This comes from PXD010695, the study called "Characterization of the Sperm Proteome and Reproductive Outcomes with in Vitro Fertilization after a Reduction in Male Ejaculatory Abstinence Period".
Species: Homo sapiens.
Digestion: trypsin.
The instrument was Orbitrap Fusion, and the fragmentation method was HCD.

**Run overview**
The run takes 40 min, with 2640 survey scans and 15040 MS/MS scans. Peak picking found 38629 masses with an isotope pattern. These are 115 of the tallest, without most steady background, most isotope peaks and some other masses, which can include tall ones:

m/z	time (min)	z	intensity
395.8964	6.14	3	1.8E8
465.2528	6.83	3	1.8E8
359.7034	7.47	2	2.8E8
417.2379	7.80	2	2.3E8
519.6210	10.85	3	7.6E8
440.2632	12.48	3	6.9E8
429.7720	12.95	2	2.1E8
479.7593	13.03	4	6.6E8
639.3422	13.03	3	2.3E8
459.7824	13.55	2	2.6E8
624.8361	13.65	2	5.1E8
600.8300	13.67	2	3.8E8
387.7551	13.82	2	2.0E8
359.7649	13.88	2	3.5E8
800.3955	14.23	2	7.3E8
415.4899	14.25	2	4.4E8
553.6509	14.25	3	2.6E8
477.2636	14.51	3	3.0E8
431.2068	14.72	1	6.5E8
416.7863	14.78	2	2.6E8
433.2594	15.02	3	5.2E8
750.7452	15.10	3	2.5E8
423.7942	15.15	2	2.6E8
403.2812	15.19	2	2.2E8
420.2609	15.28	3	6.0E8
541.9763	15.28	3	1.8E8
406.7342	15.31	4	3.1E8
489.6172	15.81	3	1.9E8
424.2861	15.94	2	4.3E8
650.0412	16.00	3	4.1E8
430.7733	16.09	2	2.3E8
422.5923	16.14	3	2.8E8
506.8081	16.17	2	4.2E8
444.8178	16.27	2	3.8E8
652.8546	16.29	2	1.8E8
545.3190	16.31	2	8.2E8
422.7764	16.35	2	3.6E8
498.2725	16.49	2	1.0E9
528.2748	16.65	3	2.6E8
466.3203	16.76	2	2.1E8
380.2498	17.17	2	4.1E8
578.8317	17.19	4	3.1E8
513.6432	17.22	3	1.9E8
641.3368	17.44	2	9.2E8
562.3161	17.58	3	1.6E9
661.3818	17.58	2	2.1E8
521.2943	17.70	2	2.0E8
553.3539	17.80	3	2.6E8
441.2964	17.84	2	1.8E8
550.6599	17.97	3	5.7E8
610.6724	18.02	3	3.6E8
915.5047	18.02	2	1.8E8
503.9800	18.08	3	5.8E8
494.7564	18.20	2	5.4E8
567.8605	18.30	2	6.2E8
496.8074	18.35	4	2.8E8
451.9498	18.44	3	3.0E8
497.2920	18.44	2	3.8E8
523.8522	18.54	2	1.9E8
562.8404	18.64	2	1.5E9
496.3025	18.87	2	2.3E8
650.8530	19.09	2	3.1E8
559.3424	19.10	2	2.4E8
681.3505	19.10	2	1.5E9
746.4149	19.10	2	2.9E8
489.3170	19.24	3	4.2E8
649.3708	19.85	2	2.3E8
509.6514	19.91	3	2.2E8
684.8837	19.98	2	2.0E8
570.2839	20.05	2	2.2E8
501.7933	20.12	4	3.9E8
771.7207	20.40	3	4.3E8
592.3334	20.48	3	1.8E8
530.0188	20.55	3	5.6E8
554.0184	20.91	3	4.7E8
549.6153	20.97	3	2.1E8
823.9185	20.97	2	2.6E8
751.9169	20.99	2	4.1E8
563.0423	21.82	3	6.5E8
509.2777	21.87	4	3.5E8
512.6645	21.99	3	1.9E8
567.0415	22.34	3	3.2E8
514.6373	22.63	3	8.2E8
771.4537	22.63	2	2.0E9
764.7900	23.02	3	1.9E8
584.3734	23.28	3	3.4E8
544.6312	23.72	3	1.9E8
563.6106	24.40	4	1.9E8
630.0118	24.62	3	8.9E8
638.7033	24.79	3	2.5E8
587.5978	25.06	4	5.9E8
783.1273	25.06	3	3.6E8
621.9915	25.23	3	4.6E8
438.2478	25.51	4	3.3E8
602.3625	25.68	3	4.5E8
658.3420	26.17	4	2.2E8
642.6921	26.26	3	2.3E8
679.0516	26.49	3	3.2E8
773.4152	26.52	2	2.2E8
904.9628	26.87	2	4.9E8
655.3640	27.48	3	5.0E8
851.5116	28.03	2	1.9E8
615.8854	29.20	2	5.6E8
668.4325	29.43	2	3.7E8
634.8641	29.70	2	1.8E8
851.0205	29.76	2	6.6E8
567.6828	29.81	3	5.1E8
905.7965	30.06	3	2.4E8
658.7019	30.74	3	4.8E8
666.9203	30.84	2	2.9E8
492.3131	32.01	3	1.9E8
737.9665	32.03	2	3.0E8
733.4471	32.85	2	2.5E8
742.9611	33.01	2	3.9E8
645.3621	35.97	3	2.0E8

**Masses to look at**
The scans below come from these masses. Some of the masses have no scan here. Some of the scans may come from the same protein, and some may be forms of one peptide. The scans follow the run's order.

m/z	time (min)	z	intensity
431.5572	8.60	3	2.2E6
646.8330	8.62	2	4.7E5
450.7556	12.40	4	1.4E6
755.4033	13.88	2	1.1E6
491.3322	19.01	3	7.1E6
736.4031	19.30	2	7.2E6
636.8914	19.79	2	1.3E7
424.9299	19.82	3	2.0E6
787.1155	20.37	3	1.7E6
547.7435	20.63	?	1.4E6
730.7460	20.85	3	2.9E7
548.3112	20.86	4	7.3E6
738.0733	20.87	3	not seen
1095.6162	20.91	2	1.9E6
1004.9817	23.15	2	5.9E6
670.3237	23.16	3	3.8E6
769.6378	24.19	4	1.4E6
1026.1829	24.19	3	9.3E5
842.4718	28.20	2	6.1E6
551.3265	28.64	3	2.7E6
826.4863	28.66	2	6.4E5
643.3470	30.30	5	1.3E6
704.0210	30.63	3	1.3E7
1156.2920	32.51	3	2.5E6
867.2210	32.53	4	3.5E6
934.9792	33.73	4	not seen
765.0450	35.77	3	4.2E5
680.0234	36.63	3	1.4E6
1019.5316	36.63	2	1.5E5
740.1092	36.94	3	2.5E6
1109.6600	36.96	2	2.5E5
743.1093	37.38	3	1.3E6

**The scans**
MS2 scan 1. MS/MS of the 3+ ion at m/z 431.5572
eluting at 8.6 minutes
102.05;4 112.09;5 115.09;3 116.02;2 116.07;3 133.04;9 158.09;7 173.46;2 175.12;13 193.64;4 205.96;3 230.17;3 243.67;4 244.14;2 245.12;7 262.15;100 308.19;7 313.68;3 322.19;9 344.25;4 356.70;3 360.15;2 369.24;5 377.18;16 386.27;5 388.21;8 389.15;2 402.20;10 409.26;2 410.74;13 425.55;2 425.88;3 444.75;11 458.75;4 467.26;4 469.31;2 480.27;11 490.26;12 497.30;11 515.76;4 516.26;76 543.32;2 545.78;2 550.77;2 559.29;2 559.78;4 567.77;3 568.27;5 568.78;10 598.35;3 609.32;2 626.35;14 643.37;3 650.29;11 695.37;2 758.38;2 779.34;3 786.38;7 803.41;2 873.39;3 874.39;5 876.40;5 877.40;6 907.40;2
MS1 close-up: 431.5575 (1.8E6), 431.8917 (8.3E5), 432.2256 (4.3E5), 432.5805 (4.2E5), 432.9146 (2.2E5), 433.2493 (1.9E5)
Likeliest peptide: [TMT6plex]-RQEC[Carbamidomethyl]LDSR, 0.99
Annotation:
262.15	y2
516.26	b6^2
377.18	y3
626.35	b3-17
175.12	y1
490.26	y4
650.29	y5
497.30	b2-17
402.20	b4^2
322.19	b3^2
133.04	immonium C(cam)
158.09	y1-17
786.38	b4-17
245.12	y2-17
112.09	immonium R-17
386.27	b1
559.78	b7^2
102.05	immonium E
458.75	b5^2
193.64	b1^2
779.34	y6
230.17	tag ion
643.37	b3
313.68	b3-17^2
425.88	prec-17^3
907.40	y7
244.14	y2-18
550.77	b7-18^2
360.15	y3-17
425.55	prec-18^3
803.41	b4
389.15	C[Carbamidomethyl]LD internal

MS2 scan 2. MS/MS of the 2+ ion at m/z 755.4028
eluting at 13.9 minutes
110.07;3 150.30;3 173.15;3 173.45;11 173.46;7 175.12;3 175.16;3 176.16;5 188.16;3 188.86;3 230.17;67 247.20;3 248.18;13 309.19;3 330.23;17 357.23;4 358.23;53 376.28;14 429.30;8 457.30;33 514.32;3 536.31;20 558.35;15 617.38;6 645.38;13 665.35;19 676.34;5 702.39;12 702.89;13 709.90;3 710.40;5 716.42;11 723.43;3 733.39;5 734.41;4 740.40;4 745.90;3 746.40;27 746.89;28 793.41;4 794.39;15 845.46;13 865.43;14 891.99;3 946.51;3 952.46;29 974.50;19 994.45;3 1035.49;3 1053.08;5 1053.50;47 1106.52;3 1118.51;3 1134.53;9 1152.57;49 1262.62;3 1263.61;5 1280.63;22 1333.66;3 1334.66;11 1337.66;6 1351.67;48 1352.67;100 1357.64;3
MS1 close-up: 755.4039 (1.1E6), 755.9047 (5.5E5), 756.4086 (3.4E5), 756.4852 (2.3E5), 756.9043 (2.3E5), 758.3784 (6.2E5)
Likeliest peptide: [TMT6plex]-QVTSAEEC[Carbamidomethyl]K[TMT6plex], 0.99
Annotation:
230.17	tag ion
358.23	b1
1152.57	y8
1053.50	y7
457.30	b2
952.46	y6
746.89	prec-17^2
746.40	prec-18^2
536.31	y2
974.50	b7
665.35	y3
330.23	a1
794.39	y4
558.35	b3
376.28	y1
865.43	y5
845.46	b6
645.38	b4
716.42	b5
1134.53	b8
429.30	a2
617.38	a4
946.51	a7
1035.49	y7-18

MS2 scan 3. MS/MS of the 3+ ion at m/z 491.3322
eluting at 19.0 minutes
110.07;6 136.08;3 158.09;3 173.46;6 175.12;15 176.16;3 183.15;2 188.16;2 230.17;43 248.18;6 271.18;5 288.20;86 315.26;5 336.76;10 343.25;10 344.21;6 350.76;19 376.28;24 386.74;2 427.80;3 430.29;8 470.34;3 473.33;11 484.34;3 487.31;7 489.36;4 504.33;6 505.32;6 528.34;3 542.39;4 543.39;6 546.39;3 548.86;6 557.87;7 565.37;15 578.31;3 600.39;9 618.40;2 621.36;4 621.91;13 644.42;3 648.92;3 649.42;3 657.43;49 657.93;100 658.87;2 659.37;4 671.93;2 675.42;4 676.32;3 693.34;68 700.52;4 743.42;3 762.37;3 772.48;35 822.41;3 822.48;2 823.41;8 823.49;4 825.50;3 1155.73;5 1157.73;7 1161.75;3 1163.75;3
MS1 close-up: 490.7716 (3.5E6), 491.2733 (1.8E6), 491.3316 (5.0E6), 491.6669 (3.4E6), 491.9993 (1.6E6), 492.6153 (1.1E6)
Likeliest peptide: [TMT6plex]-LK[TMT6plex]PGLEK[TMT6plex], 0.99
Annotation:
230.17	tag ion
772.48	y5
376.28	y1
350.76	b2^2
565.37	y6^2
343.25	b1
600.39	y3-18
487.31	y2-18
548.86	b6^2
505.32	y2
315.26	a1
675.42	y4
700.52	b2
484.34	b5^2
427.80	b4^2
618.40	y3
386.74	y5^2

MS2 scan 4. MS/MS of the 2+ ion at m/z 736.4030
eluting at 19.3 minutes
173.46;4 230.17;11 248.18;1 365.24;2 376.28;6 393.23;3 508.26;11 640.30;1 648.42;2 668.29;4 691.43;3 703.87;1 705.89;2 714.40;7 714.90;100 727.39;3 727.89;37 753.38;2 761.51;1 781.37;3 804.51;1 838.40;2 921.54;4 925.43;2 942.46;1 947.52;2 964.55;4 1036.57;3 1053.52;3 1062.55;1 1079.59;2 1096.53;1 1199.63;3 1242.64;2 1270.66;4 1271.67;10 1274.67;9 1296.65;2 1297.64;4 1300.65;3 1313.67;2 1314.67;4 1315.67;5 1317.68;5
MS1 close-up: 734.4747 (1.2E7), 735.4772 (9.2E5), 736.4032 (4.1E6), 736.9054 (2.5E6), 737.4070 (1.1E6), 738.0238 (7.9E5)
Likeliest peptide: no reliable match

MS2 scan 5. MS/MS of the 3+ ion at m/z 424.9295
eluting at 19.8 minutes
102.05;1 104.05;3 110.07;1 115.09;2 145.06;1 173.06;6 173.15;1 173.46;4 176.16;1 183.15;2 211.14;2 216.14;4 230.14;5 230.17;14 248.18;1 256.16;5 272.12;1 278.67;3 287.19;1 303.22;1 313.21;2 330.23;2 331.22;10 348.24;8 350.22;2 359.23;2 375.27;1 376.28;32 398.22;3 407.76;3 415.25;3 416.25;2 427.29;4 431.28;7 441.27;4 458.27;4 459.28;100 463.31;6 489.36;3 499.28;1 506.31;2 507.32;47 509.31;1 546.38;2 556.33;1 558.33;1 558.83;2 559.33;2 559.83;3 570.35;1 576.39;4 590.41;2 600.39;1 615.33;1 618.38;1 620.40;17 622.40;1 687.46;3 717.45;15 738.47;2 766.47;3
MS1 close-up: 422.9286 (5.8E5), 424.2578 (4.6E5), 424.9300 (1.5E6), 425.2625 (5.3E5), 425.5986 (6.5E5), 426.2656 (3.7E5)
Likeliest peptide: [TMT6plex]-TQPPLMK[TMT6plex], 0.99
Annotation:
459.28	b2
507.32	y2
376.28	y1
620.40	y3
717.45	y4
230.17	tag ion
331.22	b1
431.28	a2
441.27	b2-18
766.47	b5
407.76	y5^2
104.05	immonium M
183.15	PL-28 internal
738.47	a5
359.23	y4^2
211.14	PL internal
303.22	a1
556.33	b3

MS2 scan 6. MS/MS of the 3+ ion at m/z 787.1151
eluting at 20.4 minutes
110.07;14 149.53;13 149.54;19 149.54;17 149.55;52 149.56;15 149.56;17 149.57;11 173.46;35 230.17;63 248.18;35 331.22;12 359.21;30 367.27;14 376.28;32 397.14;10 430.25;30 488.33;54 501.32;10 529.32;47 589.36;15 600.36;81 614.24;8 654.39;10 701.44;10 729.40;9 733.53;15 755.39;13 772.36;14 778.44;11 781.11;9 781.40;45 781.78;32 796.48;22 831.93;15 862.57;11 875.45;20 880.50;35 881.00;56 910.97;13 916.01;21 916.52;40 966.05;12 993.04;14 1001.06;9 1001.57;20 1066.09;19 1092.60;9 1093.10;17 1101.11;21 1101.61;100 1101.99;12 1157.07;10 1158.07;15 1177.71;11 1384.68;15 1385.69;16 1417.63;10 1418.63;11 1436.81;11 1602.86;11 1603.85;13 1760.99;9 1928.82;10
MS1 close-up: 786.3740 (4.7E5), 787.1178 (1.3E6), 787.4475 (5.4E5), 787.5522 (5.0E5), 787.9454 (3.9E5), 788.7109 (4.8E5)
Likeliest peptide: [TMT6plex]-EAVAPVQEESDLEK[TMT6plex]K[TMT6plex], 0.99
Annotation:
600.36	b4
230.17	tag ion
881.00	y11^2 iso1
488.33	y4^2
529.32	b3
916.52	y12^2 iso1
880.50	y11^2
376.28	y1
430.25	b2
359.21	b1
796.48	b6
916.01	y12^2
1001.57	y14^2 iso1
1385.69	b11 iso1
589.36	y6^2
1384.68	b11
733.53	y2
367.27	y2^2
331.22	a1
862.57	y3
1177.71	y6
501.32	a3
781.11	prec-18^3
1001.06	y14^2

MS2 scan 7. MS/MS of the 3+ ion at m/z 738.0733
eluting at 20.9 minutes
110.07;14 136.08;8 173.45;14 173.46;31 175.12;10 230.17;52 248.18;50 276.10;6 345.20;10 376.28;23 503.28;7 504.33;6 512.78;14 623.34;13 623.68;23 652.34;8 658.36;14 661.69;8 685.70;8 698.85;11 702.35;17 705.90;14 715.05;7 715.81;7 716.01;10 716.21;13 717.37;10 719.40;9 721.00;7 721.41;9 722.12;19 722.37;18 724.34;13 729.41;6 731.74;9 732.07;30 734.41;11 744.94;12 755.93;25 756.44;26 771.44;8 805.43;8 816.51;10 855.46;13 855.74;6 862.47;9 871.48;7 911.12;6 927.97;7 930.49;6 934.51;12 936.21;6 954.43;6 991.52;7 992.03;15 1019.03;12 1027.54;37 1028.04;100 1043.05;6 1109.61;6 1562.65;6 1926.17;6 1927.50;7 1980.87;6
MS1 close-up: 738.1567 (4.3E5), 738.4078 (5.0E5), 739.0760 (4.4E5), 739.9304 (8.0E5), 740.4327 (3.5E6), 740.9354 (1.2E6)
Likeliest peptide: [TMT6plex]-DLEDK[TMT6plex]EGEIQAGAK[TMT6plex] with a sodium ion in place of a proton (+21.982 Da) (unlocalised), 0.90
Annotation:
230.17	tag ion
732.07	prec-18^3
756.44	y10^2 iso1
755.93	y10^2
376.28	y1
702.35	b4
512.78	y8^2
623.34	b7^2
934.51	y13^2
698.85	b8^2
345.20	b1
816.51	y6
504.33	y3

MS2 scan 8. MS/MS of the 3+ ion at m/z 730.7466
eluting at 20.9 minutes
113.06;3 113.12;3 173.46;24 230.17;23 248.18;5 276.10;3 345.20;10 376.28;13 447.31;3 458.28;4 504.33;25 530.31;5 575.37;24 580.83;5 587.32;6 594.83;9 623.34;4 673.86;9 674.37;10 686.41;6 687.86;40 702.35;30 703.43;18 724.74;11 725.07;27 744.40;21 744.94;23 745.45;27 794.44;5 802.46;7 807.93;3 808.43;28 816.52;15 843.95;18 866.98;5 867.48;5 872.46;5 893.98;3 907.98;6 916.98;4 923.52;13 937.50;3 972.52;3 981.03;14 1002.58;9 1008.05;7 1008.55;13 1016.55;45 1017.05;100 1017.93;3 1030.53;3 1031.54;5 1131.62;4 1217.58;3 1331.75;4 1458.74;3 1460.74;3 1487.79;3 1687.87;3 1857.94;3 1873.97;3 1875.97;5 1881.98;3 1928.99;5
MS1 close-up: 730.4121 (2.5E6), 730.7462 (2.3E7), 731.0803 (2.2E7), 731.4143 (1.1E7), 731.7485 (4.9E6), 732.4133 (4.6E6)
Compared with scan 7, the neutral mass is about 21.98 Da lighter. Shared peaks include scan 7's b1, b4, b7^2, y1, y3 and y6. Moved by the same mass, divided by the ion's charge: scan 7's b8^2 to 687.86, y10^2 to 744.94, y13^2 to 923.52.
Likeliest peptide: [TMT6plex]-DLEDK[TMT6plex]EGEIQAGAK[TMT6plex], 0.99
Annotation:
687.86	b8^2
702.35	b4
808.43	b10^2
725.07	prec-17^3
745.45	y10^2 iso1
504.33	y3
575.37	y4
230.17	tag ion
744.94	y10^2
744.40	b9^2
843.95	b11^2
703.43	y5
816.52	y6
376.28	y1
923.52	y13^2
724.74	prec-18^3
345.20	b1
1002.58	y8
594.83	b6^2
802.46	y11^2
686.41	y5-17
907.98	b13^2
587.32	b3
867.48	y12^2 iso1
872.46	b12^2
530.31	b5^2
866.98	y12^2
623.34	b7^2
1131.62	y9
458.28	b2
1487.79	b9
447.31	y2

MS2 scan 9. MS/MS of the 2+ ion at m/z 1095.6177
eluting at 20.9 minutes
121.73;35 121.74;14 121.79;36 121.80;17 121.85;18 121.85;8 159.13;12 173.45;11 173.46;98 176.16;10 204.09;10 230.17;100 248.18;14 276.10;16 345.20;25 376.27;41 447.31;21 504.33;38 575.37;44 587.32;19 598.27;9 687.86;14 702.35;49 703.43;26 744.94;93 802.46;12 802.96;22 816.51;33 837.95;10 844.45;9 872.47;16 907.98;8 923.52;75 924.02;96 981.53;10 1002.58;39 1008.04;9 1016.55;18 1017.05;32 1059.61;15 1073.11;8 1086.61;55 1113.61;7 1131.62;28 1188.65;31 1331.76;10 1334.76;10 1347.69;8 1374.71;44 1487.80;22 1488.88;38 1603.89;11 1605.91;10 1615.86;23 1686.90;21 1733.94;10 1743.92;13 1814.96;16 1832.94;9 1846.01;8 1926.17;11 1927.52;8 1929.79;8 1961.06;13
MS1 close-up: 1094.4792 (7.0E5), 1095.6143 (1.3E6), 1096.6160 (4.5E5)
The same neutral mass as scan 8, in a different charge state and at about the same time. The peaks in common include scan 8's y4, y5, y6, y8, y9, y10^2, y11^2 and y13^2.
Likeliest peptide: [TMT6plex]-DLEDK[TMT6plex]EGEIQAGAK[TMT6plex], 0.99
Annotation:
230.17	tag ion
924.02	y13^2 iso1
744.94	y10^2
923.52	y13^2
1086.61	prec-18^2
702.35	b4
1374.71	b8
575.37	y4
376.27	y1
1002.58	y8
504.33	y3
1488.88	y10
816.51	y6
1188.65	b6
1131.62	y9
703.43	y5
345.20	b1
1615.86	b10
1487.80	b9
802.96	y11^2 iso1
1686.90	b11
447.31	y2
587.32	b3
872.47	b12^2
1814.96	b13
1059.61	b5
687.86	b8^2
1743.92	b12
802.46	y11^2
1603.89	y11
1846.01	y13
907.98	b13^2
1113.61	y9-18

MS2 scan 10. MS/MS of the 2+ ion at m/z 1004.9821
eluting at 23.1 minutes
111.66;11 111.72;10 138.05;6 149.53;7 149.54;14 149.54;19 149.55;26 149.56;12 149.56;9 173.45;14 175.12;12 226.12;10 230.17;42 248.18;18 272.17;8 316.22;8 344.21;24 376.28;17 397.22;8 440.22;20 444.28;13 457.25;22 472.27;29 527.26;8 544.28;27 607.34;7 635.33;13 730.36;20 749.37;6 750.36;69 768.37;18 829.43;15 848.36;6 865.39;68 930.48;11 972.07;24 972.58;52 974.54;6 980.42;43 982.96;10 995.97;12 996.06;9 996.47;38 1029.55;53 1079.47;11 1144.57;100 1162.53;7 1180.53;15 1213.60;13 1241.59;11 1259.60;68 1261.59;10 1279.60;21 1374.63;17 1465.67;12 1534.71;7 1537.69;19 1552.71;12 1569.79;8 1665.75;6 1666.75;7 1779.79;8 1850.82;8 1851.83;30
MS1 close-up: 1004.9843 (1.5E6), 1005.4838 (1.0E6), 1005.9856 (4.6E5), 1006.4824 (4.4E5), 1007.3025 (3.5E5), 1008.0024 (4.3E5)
Likeliest peptide: [TMT6plex]-NQYDN[Deamidated]DVTVWSPQGR, 0.99
Annotation:
1144.57	y10
750.36	b4
1259.60	y11
865.39	b5
1029.55	y9
980.42	b6
230.17	tag ion
996.47	prec-17^2
472.27	b2
544.28	y5
344.21	b1
457.25	y4
1279.60	b9
440.22	y4-17
730.36	y6
1537.69	y13
1374.63	y12
829.43	y7
1180.53	b8
635.33	b3
444.28	a2
1552.71	b11
1465.67	b10
175.12	y1
995.97	prec-18^2
1241.59	y11-18
1079.47	b7
930.48	y8
1261.59	b9-18
226.12	PQ internal
316.22	a1
527.26	y5-17
1666.75	y14 iso1
1162.53	b8-18
1534.71	b11-18
607.34	a3
848.36	b5-17
1665.75	y14

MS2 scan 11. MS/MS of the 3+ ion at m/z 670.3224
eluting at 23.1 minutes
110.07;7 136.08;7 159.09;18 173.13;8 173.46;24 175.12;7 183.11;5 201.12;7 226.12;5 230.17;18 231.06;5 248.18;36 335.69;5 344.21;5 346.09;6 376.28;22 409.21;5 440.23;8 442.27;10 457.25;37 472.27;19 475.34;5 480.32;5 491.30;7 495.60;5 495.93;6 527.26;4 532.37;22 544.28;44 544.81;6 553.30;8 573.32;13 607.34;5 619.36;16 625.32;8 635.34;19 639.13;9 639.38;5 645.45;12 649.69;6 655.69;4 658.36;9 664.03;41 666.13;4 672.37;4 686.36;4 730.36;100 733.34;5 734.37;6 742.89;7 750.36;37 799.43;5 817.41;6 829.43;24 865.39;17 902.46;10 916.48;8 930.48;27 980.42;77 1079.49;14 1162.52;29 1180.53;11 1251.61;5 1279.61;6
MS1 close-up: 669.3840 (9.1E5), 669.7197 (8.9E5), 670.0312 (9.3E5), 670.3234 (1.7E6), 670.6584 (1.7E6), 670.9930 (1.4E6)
The same neutral mass as scan 10, in a different charge state and at about the same time. Shared peaks include that scan's b8, b9, y1, y4, y5, y6, y7 and y8.
Likeliest peptide: [TMT6plex]-NQYDN[Deamidated]DVTVWSPQGR, 0.99
Annotation:
730.36	y6
980.42	b6
544.28	y5
457.25	y4
750.36	b4
1162.52	b8-18
930.48	y8
829.43	y7
472.27	b2
635.34	b3
230.17	tag ion
159.09	immonium W
865.39	b5
1079.49	b7
1180.53	b8
440.23	y4-17
173.13	VT-28 internal
136.08	immonium Y
175.12	y1
201.12	VT internal
1279.61	b9
346.09	DN[Deamidated]D internal
344.21	b1
183.11	VT-18 internal
607.34	a3
231.06	DN[Deamidated] internal
1251.61	a9
733.34	b4-17
226.12	PQ internal
527.26	y5-17

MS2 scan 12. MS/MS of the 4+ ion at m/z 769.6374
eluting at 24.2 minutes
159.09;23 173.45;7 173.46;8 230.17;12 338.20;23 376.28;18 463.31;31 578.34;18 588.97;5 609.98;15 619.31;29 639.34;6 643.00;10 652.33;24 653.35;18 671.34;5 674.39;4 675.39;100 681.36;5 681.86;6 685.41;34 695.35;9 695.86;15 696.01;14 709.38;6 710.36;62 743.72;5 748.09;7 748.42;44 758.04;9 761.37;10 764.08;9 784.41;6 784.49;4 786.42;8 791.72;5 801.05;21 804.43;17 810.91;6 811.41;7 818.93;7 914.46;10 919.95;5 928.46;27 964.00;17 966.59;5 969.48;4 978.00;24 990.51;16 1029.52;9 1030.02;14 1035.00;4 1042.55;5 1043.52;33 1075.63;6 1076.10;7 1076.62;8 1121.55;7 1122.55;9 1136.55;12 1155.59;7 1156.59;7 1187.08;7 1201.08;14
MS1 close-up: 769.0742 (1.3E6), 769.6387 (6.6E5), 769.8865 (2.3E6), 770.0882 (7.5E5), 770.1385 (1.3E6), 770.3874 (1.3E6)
Likeliest peptide: [TMT6plex]-EERPGREEILEC[Carbamidomethyl]QVMWEPDSK[TMT6plex], 0.99
Annotation:
675.39	y4
1043.52	b15^2
463.31	y2
619.31	b13^3
928.46	b13^2
652.33	b14^3
978.00	b14^2
338.20	y4^2
159.09	immonium W
801.05	b17^3
376.28	y1
578.34	y3
804.43	y5
990.51	y6
696.01	b15^3
1201.08	b17^2
1136.55	b16^2
230.17	tag ion
1122.55	y7 iso1
758.04	b16^3
786.42	y5-18
1121.55	y7
919.95	b13-17^2
969.48	b14-17^2
1035.00	b15-17^2

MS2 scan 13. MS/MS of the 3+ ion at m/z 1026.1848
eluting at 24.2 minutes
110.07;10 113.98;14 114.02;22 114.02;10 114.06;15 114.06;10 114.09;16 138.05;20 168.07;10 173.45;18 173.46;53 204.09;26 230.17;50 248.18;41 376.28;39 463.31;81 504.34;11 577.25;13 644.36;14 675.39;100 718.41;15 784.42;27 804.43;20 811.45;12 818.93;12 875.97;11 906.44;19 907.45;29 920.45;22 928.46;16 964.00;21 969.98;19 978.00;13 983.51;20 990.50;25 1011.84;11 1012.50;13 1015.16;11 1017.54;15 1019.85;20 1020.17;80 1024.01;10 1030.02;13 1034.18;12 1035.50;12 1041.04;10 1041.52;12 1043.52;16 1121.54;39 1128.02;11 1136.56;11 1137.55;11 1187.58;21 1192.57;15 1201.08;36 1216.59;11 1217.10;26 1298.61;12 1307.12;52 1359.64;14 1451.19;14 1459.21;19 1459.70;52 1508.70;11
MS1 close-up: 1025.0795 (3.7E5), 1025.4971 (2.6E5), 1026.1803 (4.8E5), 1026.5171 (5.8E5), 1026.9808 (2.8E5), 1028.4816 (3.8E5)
Likeliest peptide: [TMT6plex]-EERPGREEILEC[Carbamidomethyl]QVMWEPDSK[TMT6plex] at M+1, 0.90
Annotation:
675.39	y4
463.31	y2
1020.17	prec-17^3
1307.12	b19^2
230.17	tag ion
1121.54	y7
376.28	y1
1201.08	b17^2
784.42	b11^2
1217.10	y18^2 iso1
990.50	y6
804.43	y5
1019.85	prec-18^3
906.44	y20^3
928.46	b13^2
1043.52	b15^2
1192.57	b17-17^2
644.36	b3
978.00	b14^2
1298.61	b19-17^2
1216.59	y18^2
1508.70	y10
1136.56	b16^2

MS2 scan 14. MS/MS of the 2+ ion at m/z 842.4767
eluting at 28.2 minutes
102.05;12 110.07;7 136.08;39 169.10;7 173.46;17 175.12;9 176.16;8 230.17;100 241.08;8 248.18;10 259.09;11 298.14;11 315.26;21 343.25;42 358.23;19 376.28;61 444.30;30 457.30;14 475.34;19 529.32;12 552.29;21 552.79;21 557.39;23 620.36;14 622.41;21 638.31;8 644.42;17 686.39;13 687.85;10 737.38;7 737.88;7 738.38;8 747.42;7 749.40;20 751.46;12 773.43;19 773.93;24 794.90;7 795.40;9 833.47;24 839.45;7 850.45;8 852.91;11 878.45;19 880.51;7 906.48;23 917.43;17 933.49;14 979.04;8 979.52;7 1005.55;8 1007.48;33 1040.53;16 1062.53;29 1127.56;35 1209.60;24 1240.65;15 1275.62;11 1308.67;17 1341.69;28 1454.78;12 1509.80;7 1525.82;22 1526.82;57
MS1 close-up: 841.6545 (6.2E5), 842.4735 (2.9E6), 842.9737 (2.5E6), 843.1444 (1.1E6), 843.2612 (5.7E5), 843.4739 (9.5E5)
Likeliest peptide: [TMT6plex]-LTLSC[Carbamidomethyl]EEFVK[TMT6plex], 0.99
Annotation:
230.17	tag ion
376.28	y1
343.25	b1
1127.56	y7
444.30	b2
1062.53	b7
1341.69	y9
1209.60	b8
833.47	prec-18^2
557.39	b3
622.41	y3
315.26	a1
475.34	y2
1308.67	b9
644.42	b4
1040.53	y6
1240.65	y8
933.49	b6
102.05	immonium E
751.46	y4
880.51	y5

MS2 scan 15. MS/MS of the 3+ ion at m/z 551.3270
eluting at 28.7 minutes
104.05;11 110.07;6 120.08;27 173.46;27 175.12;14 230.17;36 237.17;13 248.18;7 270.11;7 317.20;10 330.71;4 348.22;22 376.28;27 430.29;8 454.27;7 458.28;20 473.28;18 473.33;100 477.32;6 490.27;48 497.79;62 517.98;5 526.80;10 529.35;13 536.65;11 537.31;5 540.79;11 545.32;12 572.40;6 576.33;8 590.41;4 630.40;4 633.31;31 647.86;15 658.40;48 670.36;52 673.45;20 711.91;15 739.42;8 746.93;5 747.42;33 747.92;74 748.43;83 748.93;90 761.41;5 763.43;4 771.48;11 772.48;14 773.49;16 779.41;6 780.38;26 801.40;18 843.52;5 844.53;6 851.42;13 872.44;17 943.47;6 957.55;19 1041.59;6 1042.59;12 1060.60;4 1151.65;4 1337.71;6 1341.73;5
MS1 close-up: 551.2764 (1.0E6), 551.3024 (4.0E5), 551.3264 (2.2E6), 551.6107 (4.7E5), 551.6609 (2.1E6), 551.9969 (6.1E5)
Likeliest peptide: [TMT6plex]-SLVEIADTVPK[TMT6plex] + a sodium ion in place of a proton (+21.982 Da) (site open), 0.90
Annotation:
473.33	y2
497.79	y7^2
658.40	b4
230.17	tag ion
376.28	y1
673.45	y4
529.35	b3
237.17	y2^2
545.32	prec-18^3
771.48	b5
317.20	b1
430.29	b2
572.40	y3
630.40	a4

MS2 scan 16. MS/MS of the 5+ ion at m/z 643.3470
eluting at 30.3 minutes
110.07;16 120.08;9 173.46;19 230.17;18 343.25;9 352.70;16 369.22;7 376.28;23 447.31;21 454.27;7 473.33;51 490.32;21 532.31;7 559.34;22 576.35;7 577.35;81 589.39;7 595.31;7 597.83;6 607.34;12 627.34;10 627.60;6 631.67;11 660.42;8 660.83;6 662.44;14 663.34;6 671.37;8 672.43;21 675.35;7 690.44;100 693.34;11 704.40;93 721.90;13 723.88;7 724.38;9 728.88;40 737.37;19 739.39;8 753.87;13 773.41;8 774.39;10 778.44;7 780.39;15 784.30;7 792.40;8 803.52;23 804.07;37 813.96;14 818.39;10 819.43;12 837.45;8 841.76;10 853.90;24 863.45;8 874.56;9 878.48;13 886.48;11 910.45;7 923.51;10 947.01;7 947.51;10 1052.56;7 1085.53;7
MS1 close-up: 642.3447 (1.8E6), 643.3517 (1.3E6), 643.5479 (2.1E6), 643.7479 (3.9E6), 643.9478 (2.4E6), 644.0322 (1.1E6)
Likeliest peptide: [TMT6plex]-IFSIIAEGEMHEAIK[TMT6plex]HEDPC[Carbamidomethyl]AK[TMT6plex], 0.99
Annotation:
690.44	b4
704.40	y4
577.35	b3
804.07	y17^3
376.28	y1
803.52	b5
559.34	b3-18
490.32	b2
672.43	b4-18
447.31	y2
737.37	y15^3
230.17	tag ion
110.07	immonium H
352.70	y4^2
780.39	y16^3
662.44	a4
813.96	y10^2
878.48	y11^2
721.90	y8^2
607.34	y3
819.43	y5
631.67	y12^3
947.51	y12^2 iso1
841.76	y18^3
874.56	b6
120.08	immonium F
343.25	b1
739.39	K[TMT6plex]HED internal
1085.53	y7
778.44	y9^2
675.35	y13^3
947.01	y12^2

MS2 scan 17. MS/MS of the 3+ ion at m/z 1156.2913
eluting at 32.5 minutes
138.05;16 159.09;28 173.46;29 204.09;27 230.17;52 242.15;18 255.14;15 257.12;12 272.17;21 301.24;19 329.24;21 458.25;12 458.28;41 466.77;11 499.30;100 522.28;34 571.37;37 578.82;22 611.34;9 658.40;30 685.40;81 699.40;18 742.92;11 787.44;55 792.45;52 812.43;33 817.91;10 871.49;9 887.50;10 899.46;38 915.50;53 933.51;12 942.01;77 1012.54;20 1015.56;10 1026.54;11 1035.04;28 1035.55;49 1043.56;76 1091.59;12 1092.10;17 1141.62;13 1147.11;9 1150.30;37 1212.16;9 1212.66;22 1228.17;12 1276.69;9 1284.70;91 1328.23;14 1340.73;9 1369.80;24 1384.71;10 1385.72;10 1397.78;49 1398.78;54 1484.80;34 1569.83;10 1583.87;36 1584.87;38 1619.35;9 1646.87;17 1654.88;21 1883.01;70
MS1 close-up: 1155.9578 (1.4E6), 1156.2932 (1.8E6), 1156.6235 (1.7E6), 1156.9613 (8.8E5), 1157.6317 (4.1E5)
Likeliest peptide: [TMT6plex]-VELSEQQLQLWPSDVDK[TMT6plex]LSPTDNLPR at M+1, 0.90
Annotation:
499.30	y4
1284.70	b9
685.40	y10^2
942.01	y15^2
1043.56	b7
787.44	b5
1398.78	b10 iso1
915.50	b6
230.17	tag ion
792.45	y12^2
1035.55	y16^2 iso1
1397.78	b10
458.28	b2
1584.87	b11 iso1
899.46	y8
571.37	b3
1583.87	b11
812.43	y7
658.40	b4
1035.04	y16^2
159.09	immonium W
1369.80	y10
1212.66	y19^2 iso1
272.17	y2
329.24	b1
1012.54	y9
301.24	a1
242.15	QL internal
1092.10	y17^2 iso1
255.14	y2-17
1091.59	y17^2
257.12	QQ internal
1026.54	b7-17
742.92	y11^2
1015.56	a7
887.50	a6
1147.11	y18-17^2
1212.16	y19^2

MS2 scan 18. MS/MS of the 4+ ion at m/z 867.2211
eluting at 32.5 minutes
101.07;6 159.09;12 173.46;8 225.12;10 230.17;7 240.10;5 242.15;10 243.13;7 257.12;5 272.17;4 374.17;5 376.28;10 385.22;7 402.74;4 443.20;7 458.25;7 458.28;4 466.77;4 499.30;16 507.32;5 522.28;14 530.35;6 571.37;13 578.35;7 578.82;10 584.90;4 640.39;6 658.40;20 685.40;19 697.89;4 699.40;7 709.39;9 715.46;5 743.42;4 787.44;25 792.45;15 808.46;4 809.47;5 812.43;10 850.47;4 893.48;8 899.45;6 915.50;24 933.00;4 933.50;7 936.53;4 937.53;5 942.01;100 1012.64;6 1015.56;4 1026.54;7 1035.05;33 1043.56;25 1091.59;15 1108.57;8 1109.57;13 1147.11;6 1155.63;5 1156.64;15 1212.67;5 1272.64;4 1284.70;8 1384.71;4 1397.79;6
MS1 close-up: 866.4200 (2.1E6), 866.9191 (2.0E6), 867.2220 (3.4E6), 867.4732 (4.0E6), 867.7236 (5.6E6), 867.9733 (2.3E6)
Likeliest peptide: [TMT6plex]-VELSEQQLQLWPSDVDK[TMT6plex]LSPTDNLPR, 0.99
Annotation:
942.01	y15^2
1035.05	y16^2
1043.56	b7
787.44	b5
915.50	b6
658.40	b4
685.40	y10^2
499.30	y4
1156.64	b8
792.45	y12^2
1091.59	y17^2
571.37	b3
159.09	immonium W
812.43	y7
225.12	EL-18 internal
242.15	QL internal
1284.70	b9
893.48	y14^2
230.17	tag ion
1026.54	b7-17
243.13	EL internal
933.50	y15-18^2 iso1
899.45	y8
640.39	b4-18
1397.79	b10
1147.11	y18-17^2
101.07	immonium Q
1155.63	y18^2
257.12	QQ internal
458.28	b2
272.17	y2
933.00	y15-18^2
1015.56	a7

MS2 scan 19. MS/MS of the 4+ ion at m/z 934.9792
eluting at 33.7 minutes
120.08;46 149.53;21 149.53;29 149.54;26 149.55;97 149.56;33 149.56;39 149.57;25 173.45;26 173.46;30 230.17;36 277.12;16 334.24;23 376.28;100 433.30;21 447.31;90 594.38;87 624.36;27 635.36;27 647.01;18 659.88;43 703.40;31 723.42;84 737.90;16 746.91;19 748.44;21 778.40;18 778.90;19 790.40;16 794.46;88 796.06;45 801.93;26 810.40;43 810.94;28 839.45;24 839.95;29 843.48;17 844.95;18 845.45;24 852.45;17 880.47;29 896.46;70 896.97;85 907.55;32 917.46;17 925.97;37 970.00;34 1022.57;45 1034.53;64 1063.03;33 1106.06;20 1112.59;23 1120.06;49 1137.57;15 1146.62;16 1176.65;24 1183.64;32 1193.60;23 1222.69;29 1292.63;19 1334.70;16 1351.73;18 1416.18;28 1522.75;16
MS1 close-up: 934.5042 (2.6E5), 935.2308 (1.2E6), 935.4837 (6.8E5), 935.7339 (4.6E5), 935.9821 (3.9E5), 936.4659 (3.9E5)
Likeliest peptide: [TMT6plex]-DK[TMT6plex]LTEMAASSQGNFEGNFESLDLAEFAK[TMT6plex], 0.99
Annotation:
376.28	y1
447.31	y2
794.46	y5
594.38	y3
896.97	b13^2 iso1
723.42	y4
896.46	b13^2
1034.53	b15^2
1120.06	b17^2
120.08	immonium F
1022.57	y7
659.88	b8^2
230.17	tag ion
970.00	b14^2
1063.03	b16^2
907.55	y6
839.95	b12^2 iso1
1222.69	y9
810.94	b11^2
624.36	b7^2
801.93	b11-18^2
839.45	b12^2
1193.60	b18^2
746.91	b10^2
1292.63	b20-18^2
1351.73	y10
737.90	b10-18^2
277.12	FE internal
1334.70	y10-17

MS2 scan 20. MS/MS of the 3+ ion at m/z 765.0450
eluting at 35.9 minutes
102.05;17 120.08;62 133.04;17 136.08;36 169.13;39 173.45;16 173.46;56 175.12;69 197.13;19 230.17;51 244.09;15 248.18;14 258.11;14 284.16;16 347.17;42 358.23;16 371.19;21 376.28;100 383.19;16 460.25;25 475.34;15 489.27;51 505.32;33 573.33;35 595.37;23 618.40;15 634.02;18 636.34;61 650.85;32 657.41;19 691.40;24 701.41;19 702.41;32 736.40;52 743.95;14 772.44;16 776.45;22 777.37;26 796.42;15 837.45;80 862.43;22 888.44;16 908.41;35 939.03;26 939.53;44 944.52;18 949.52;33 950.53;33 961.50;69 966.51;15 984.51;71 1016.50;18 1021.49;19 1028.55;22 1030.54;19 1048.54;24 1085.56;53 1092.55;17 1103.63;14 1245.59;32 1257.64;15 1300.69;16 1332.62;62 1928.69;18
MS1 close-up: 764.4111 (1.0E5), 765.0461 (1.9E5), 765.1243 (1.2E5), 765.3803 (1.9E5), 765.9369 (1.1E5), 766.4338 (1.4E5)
Likeliest peptide: [TMT6plex]-QMFEPVSC[Carbamidomethyl]TFTYLLGDR, 0.99
Annotation:
837.45	y7
984.51	y8
175.12	y1
961.50	b6
1332.62	y11
120.08	immonium F
636.34	b3
1085.56	y9
736.40	y6
489.27	b2
230.17	tag ion
347.17	y3
169.13	PV-28 internal
136.08	immonium Y
573.33	y5
1245.59	y10
460.25	y4
1048.54	b7
862.43	b5
197.13	PV internal
133.04	immonium C(cam)
102.05	immonium E
358.23	b1
284.16	PVS internal
966.51	y8-18

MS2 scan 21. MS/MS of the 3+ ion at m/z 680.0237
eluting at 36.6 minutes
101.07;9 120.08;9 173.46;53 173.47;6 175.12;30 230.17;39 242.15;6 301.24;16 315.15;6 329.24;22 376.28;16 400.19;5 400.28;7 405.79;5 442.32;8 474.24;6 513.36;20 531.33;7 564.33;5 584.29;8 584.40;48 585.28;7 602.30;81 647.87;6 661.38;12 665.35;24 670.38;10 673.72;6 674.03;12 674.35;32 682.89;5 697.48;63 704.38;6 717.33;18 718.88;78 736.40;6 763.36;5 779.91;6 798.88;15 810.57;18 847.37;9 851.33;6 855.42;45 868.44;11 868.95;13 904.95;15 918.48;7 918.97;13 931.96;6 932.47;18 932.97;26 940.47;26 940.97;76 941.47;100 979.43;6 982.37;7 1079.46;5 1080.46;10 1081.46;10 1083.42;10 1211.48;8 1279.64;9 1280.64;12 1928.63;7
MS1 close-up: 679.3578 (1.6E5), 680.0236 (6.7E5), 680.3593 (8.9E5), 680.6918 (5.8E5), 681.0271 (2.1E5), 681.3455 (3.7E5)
Likeliest peptide: [TMT6plex]-VIAALLQTMEDQGNQR with a sodium ion in place of a proton (+21.982 Da) (unlocalised), 0.90
Annotation:
602.30	y5
697.48	b5
584.40	b4
855.42	y15^2
230.17	tag ion
674.35	prec-17^3
175.12	y1
329.24	b1
513.36	b3
810.57	b6
717.33	y6
301.24	a1
798.88	y14^2
674.03	prec-18^3
1083.42	y9-17
101.07	immonium Q
442.32	b2
1211.48	y10-17
982.37	y8-17
585.28	y5-17
851.33	y7-17
474.24	y4
242.15	LQ internal
763.36	y13^2
400.19	y3-17

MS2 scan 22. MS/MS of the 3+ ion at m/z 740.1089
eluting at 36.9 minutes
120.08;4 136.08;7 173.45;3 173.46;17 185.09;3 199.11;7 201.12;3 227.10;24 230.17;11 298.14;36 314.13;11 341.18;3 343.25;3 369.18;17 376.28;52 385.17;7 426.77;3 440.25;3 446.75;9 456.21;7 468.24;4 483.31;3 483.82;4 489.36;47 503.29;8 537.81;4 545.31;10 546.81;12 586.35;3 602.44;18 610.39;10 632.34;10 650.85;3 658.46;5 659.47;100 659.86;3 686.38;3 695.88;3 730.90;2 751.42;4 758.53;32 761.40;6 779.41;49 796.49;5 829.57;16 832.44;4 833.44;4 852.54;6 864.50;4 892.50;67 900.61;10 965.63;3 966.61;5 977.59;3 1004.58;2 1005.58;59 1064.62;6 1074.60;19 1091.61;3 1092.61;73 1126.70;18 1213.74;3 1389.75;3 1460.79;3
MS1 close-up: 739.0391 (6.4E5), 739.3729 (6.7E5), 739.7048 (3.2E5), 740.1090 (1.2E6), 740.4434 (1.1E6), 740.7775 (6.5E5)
Likeliest peptide: [TMT6plex]-SLDSFLLSPEAAVGLLK[TMT6plex], 0.99
Annotation:
659.47	y4
1092.61	b8
892.50	b6
1005.58	b7
376.28	y1
779.41	b5
489.36	y2
298.14	PEA internal
758.53	y5
227.10	PE internal
1074.60	b8-18
602.44	y3
1126.70	y9
369.18	PEAA internal
829.57	y6
314.13	SPE internal
230.17	tag ion
632.34	b4
900.61	y7
545.31	b3
385.17	SPEA internal
199.11	PE-28 internal
761.40	b5-18
1064.62	a8
864.50	a6
751.42	a5
120.08	immonium F
468.24	PEAAV internal
185.09	SP internal
201.12	LS internal
1213.74	y10
1460.79	b12
1389.75	b11
977.59	a7

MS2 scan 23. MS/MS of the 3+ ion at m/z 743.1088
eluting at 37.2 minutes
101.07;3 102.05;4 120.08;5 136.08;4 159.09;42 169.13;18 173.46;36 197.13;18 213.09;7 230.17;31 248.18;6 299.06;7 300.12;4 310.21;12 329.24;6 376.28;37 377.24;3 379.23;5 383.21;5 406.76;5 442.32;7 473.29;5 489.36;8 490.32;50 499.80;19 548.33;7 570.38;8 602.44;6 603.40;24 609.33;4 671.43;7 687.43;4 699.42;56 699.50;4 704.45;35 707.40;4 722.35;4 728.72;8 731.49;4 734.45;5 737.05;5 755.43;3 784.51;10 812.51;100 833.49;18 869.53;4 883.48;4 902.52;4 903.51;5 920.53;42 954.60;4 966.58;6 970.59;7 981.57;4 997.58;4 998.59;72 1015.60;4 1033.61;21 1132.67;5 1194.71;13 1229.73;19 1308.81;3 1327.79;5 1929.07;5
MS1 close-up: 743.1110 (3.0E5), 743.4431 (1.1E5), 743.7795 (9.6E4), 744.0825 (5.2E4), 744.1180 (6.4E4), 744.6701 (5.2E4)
Likeliest peptide: [TMT6plex]-VIQEIWPVLSETLNK[TMT6plex], 0.99
Annotation:
812.51	b5
998.59	b6
699.42	b4
490.32	y2
159.09	immonium W
920.53	y6
376.28	y1
704.45	y4
230.17	tag ion
603.40	y3
1033.61	y7
1229.73	y9
833.49	y5
169.13	PV-28 internal
197.13	PV internal
1194.71	b8
310.21	PVL internal
784.51	a5
570.38	b3
442.32	b2
970.59	a6
671.43	a4
329.24	b1
1132.67	y8
473.29	y2-17
903.51	y6-17
383.21	WPV internal
902.52	y6-18
687.43	y4-17
1015.60	y7-18
102.05	immonium E
101.07	immonium Q

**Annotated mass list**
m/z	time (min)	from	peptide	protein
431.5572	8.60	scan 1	[TMT6plex]-RQEC[Carbamidomethyl]LDSR	PSMA1
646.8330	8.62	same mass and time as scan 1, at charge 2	[TMT6plex]-RQEC[Carbamidomethyl]LDSR	PSMA1
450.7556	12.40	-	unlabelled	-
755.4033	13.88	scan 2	[TMT6plex]-QVTSAEEC[Carbamidomethyl]K[TMT6plex]	TNPO3
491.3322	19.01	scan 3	[TMT6plex]-LK[TMT6plex]PGLEK[TMT6plex]	CNP
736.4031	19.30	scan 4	unlabelled	-
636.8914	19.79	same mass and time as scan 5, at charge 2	[TMT6plex]-TQPPLMK[TMT6plex]	ACTR10
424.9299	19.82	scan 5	[TMT6plex]-TQPPLMK[TMT6plex]	ACTR10
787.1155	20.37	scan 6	[TMT6plex]-EAVAPVQEESDLEK[TMT6plex]K[TMT6plex]	DYNC1I2
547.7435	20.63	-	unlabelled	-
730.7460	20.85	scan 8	[TMT6plex]-DLEDK[TMT6plex]EGEIQAGAK[TMT6plex]	DYNC1I2
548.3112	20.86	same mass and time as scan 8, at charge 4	[TMT6plex]-DLEDK[TMT6plex]EGEIQAGAK[TMT6plex]	DYNC1I2
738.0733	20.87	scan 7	[TMT6plex]-DLEDK[TMT6plex]EGEIQAGAK[TMT6plex] and a sodium ion in place of a proton (+21.982 Da), position not fixed by the fragments	DYNC1I2
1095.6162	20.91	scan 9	[TMT6plex]-DLEDK[TMT6plex]EGEIQAGAK[TMT6plex]	DYNC1I2
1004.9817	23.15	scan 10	[TMT6plex]-NQYDN[Deamidated]DVTVWSPQGR	PSMA1
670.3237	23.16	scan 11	[TMT6plex]-NQYDN[Deamidated]DVTVWSPQGR	PSMA1
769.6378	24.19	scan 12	[TMT6plex]-EERPGREEILEC[Carbamidomethyl]QVMWEPDSK[TMT6plex]	AACS
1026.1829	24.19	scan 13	[TMT6plex]-EERPGREEILEC[Carbamidomethyl]QVMWEPDSK[TMT6plex] at M+1	AACS
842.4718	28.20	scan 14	[TMT6plex]-LTLSC[Carbamidomethyl]EEFVK[TMT6plex]	ETHE1
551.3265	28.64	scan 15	[TMT6plex]-SLVEIADTVPK[TMT6plex] plus a sodium ion in place of a proton (+21.982 Da), site not determined	IPO5 (or a close relative)
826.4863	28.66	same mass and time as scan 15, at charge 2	[TMT6plex]-SLVEIADTVPK[TMT6plex] plus a sodium ion in place of a proton (+21.982 Da), site not determined	IPO5 (or a close relative)
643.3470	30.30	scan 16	[TMT6plex]-IFSIIAEGEMHEAIK[TMT6plex]HEDPC[Carbamidomethyl]AK[TMT6plex]	IPO5
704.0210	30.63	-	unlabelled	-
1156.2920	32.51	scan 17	[TMT6plex]-VELSEQQLQLWPSDVDK[TMT6plex]LSPTDNLPR at M+1	CNP
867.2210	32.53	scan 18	[TMT6plex]-VELSEQQLQLWPSDVDK[TMT6plex]LSPTDNLPR	CNP
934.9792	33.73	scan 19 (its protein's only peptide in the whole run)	[TMT6plex]-DK[TMT6plex]LTEMAASSQGNFEGNFESLDLAEFAK[TMT6plex]	FUNDC2 (rests on one peptide)
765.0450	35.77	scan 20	[TMT6plex]-QMFEPVSC[Carbamidomethyl]TFTYLLGDR	ETHE1
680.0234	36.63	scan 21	[TMT6plex]-VIAALLQTMEDQGNQR, carrying a sodium ion in place of a proton (+21.982 Da) at an undetermined site	IPO5
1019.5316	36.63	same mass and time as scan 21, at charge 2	[TMT6plex]-VIAALLQTMEDQGNQR and a sodium ion in place of a proton (+21.982 Da), position not fixed by the fragments	IPO5
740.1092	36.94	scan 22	[TMT6plex]-SLDSFLLSPEAAVGLLK[TMT6plex]	TNPO3
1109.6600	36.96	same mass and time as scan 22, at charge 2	[TMT6plex]-SLDSFLLSPEAAVGLLK[TMT6plex]	TNPO3
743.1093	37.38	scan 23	[TMT6plex]-VIQEIWPVLSETLNK[TMT6plex]	TNPO3

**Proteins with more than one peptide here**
- Scans 1, 10 and 11: 2 peptides of Proteasome subunit alpha type-1 (PSMA1, P25786). These scans cover residues 4-18 and 89-96 of its 263 residues.
- Scans 2, 22 and 23: 3 peptides of Transportin-3 (TNPO3, Q9Y5L0). These scans cover residues 547-563, 637-651 and 901-909 of its 923 residues.
- Scans 3, 17 and 18: 2 peptides of 2',3'-cyclic-nucleotide 3'-phosphodiesterase (CNP, P09543). These scans cover residues 177-183 and 300-325 of its 421 residues.
- Scans 6, 7, 8 and 9: 2 peptides of Cytoplasmic dynein 1 intermediate chain 2 (DYNC1I2, Q13409). These scans cover residues 42-56 and 251-264 of its 638 residues.
- Scans 14 and 20: 2 peptides of Persulfide dioxygenase ETHE1, mitochondrial (ETHE1, O95571). These scans cover residues 27-43 and 215-224 of its 254 residues.
- Scans 15, 16 and 21: 3 peptides of Importin-5 (IPO5, O00410). These scans cover residues 239-249, 442-457 and 1038-1059 of its 1097 residues. 1 of the peptides could also come from a close relative.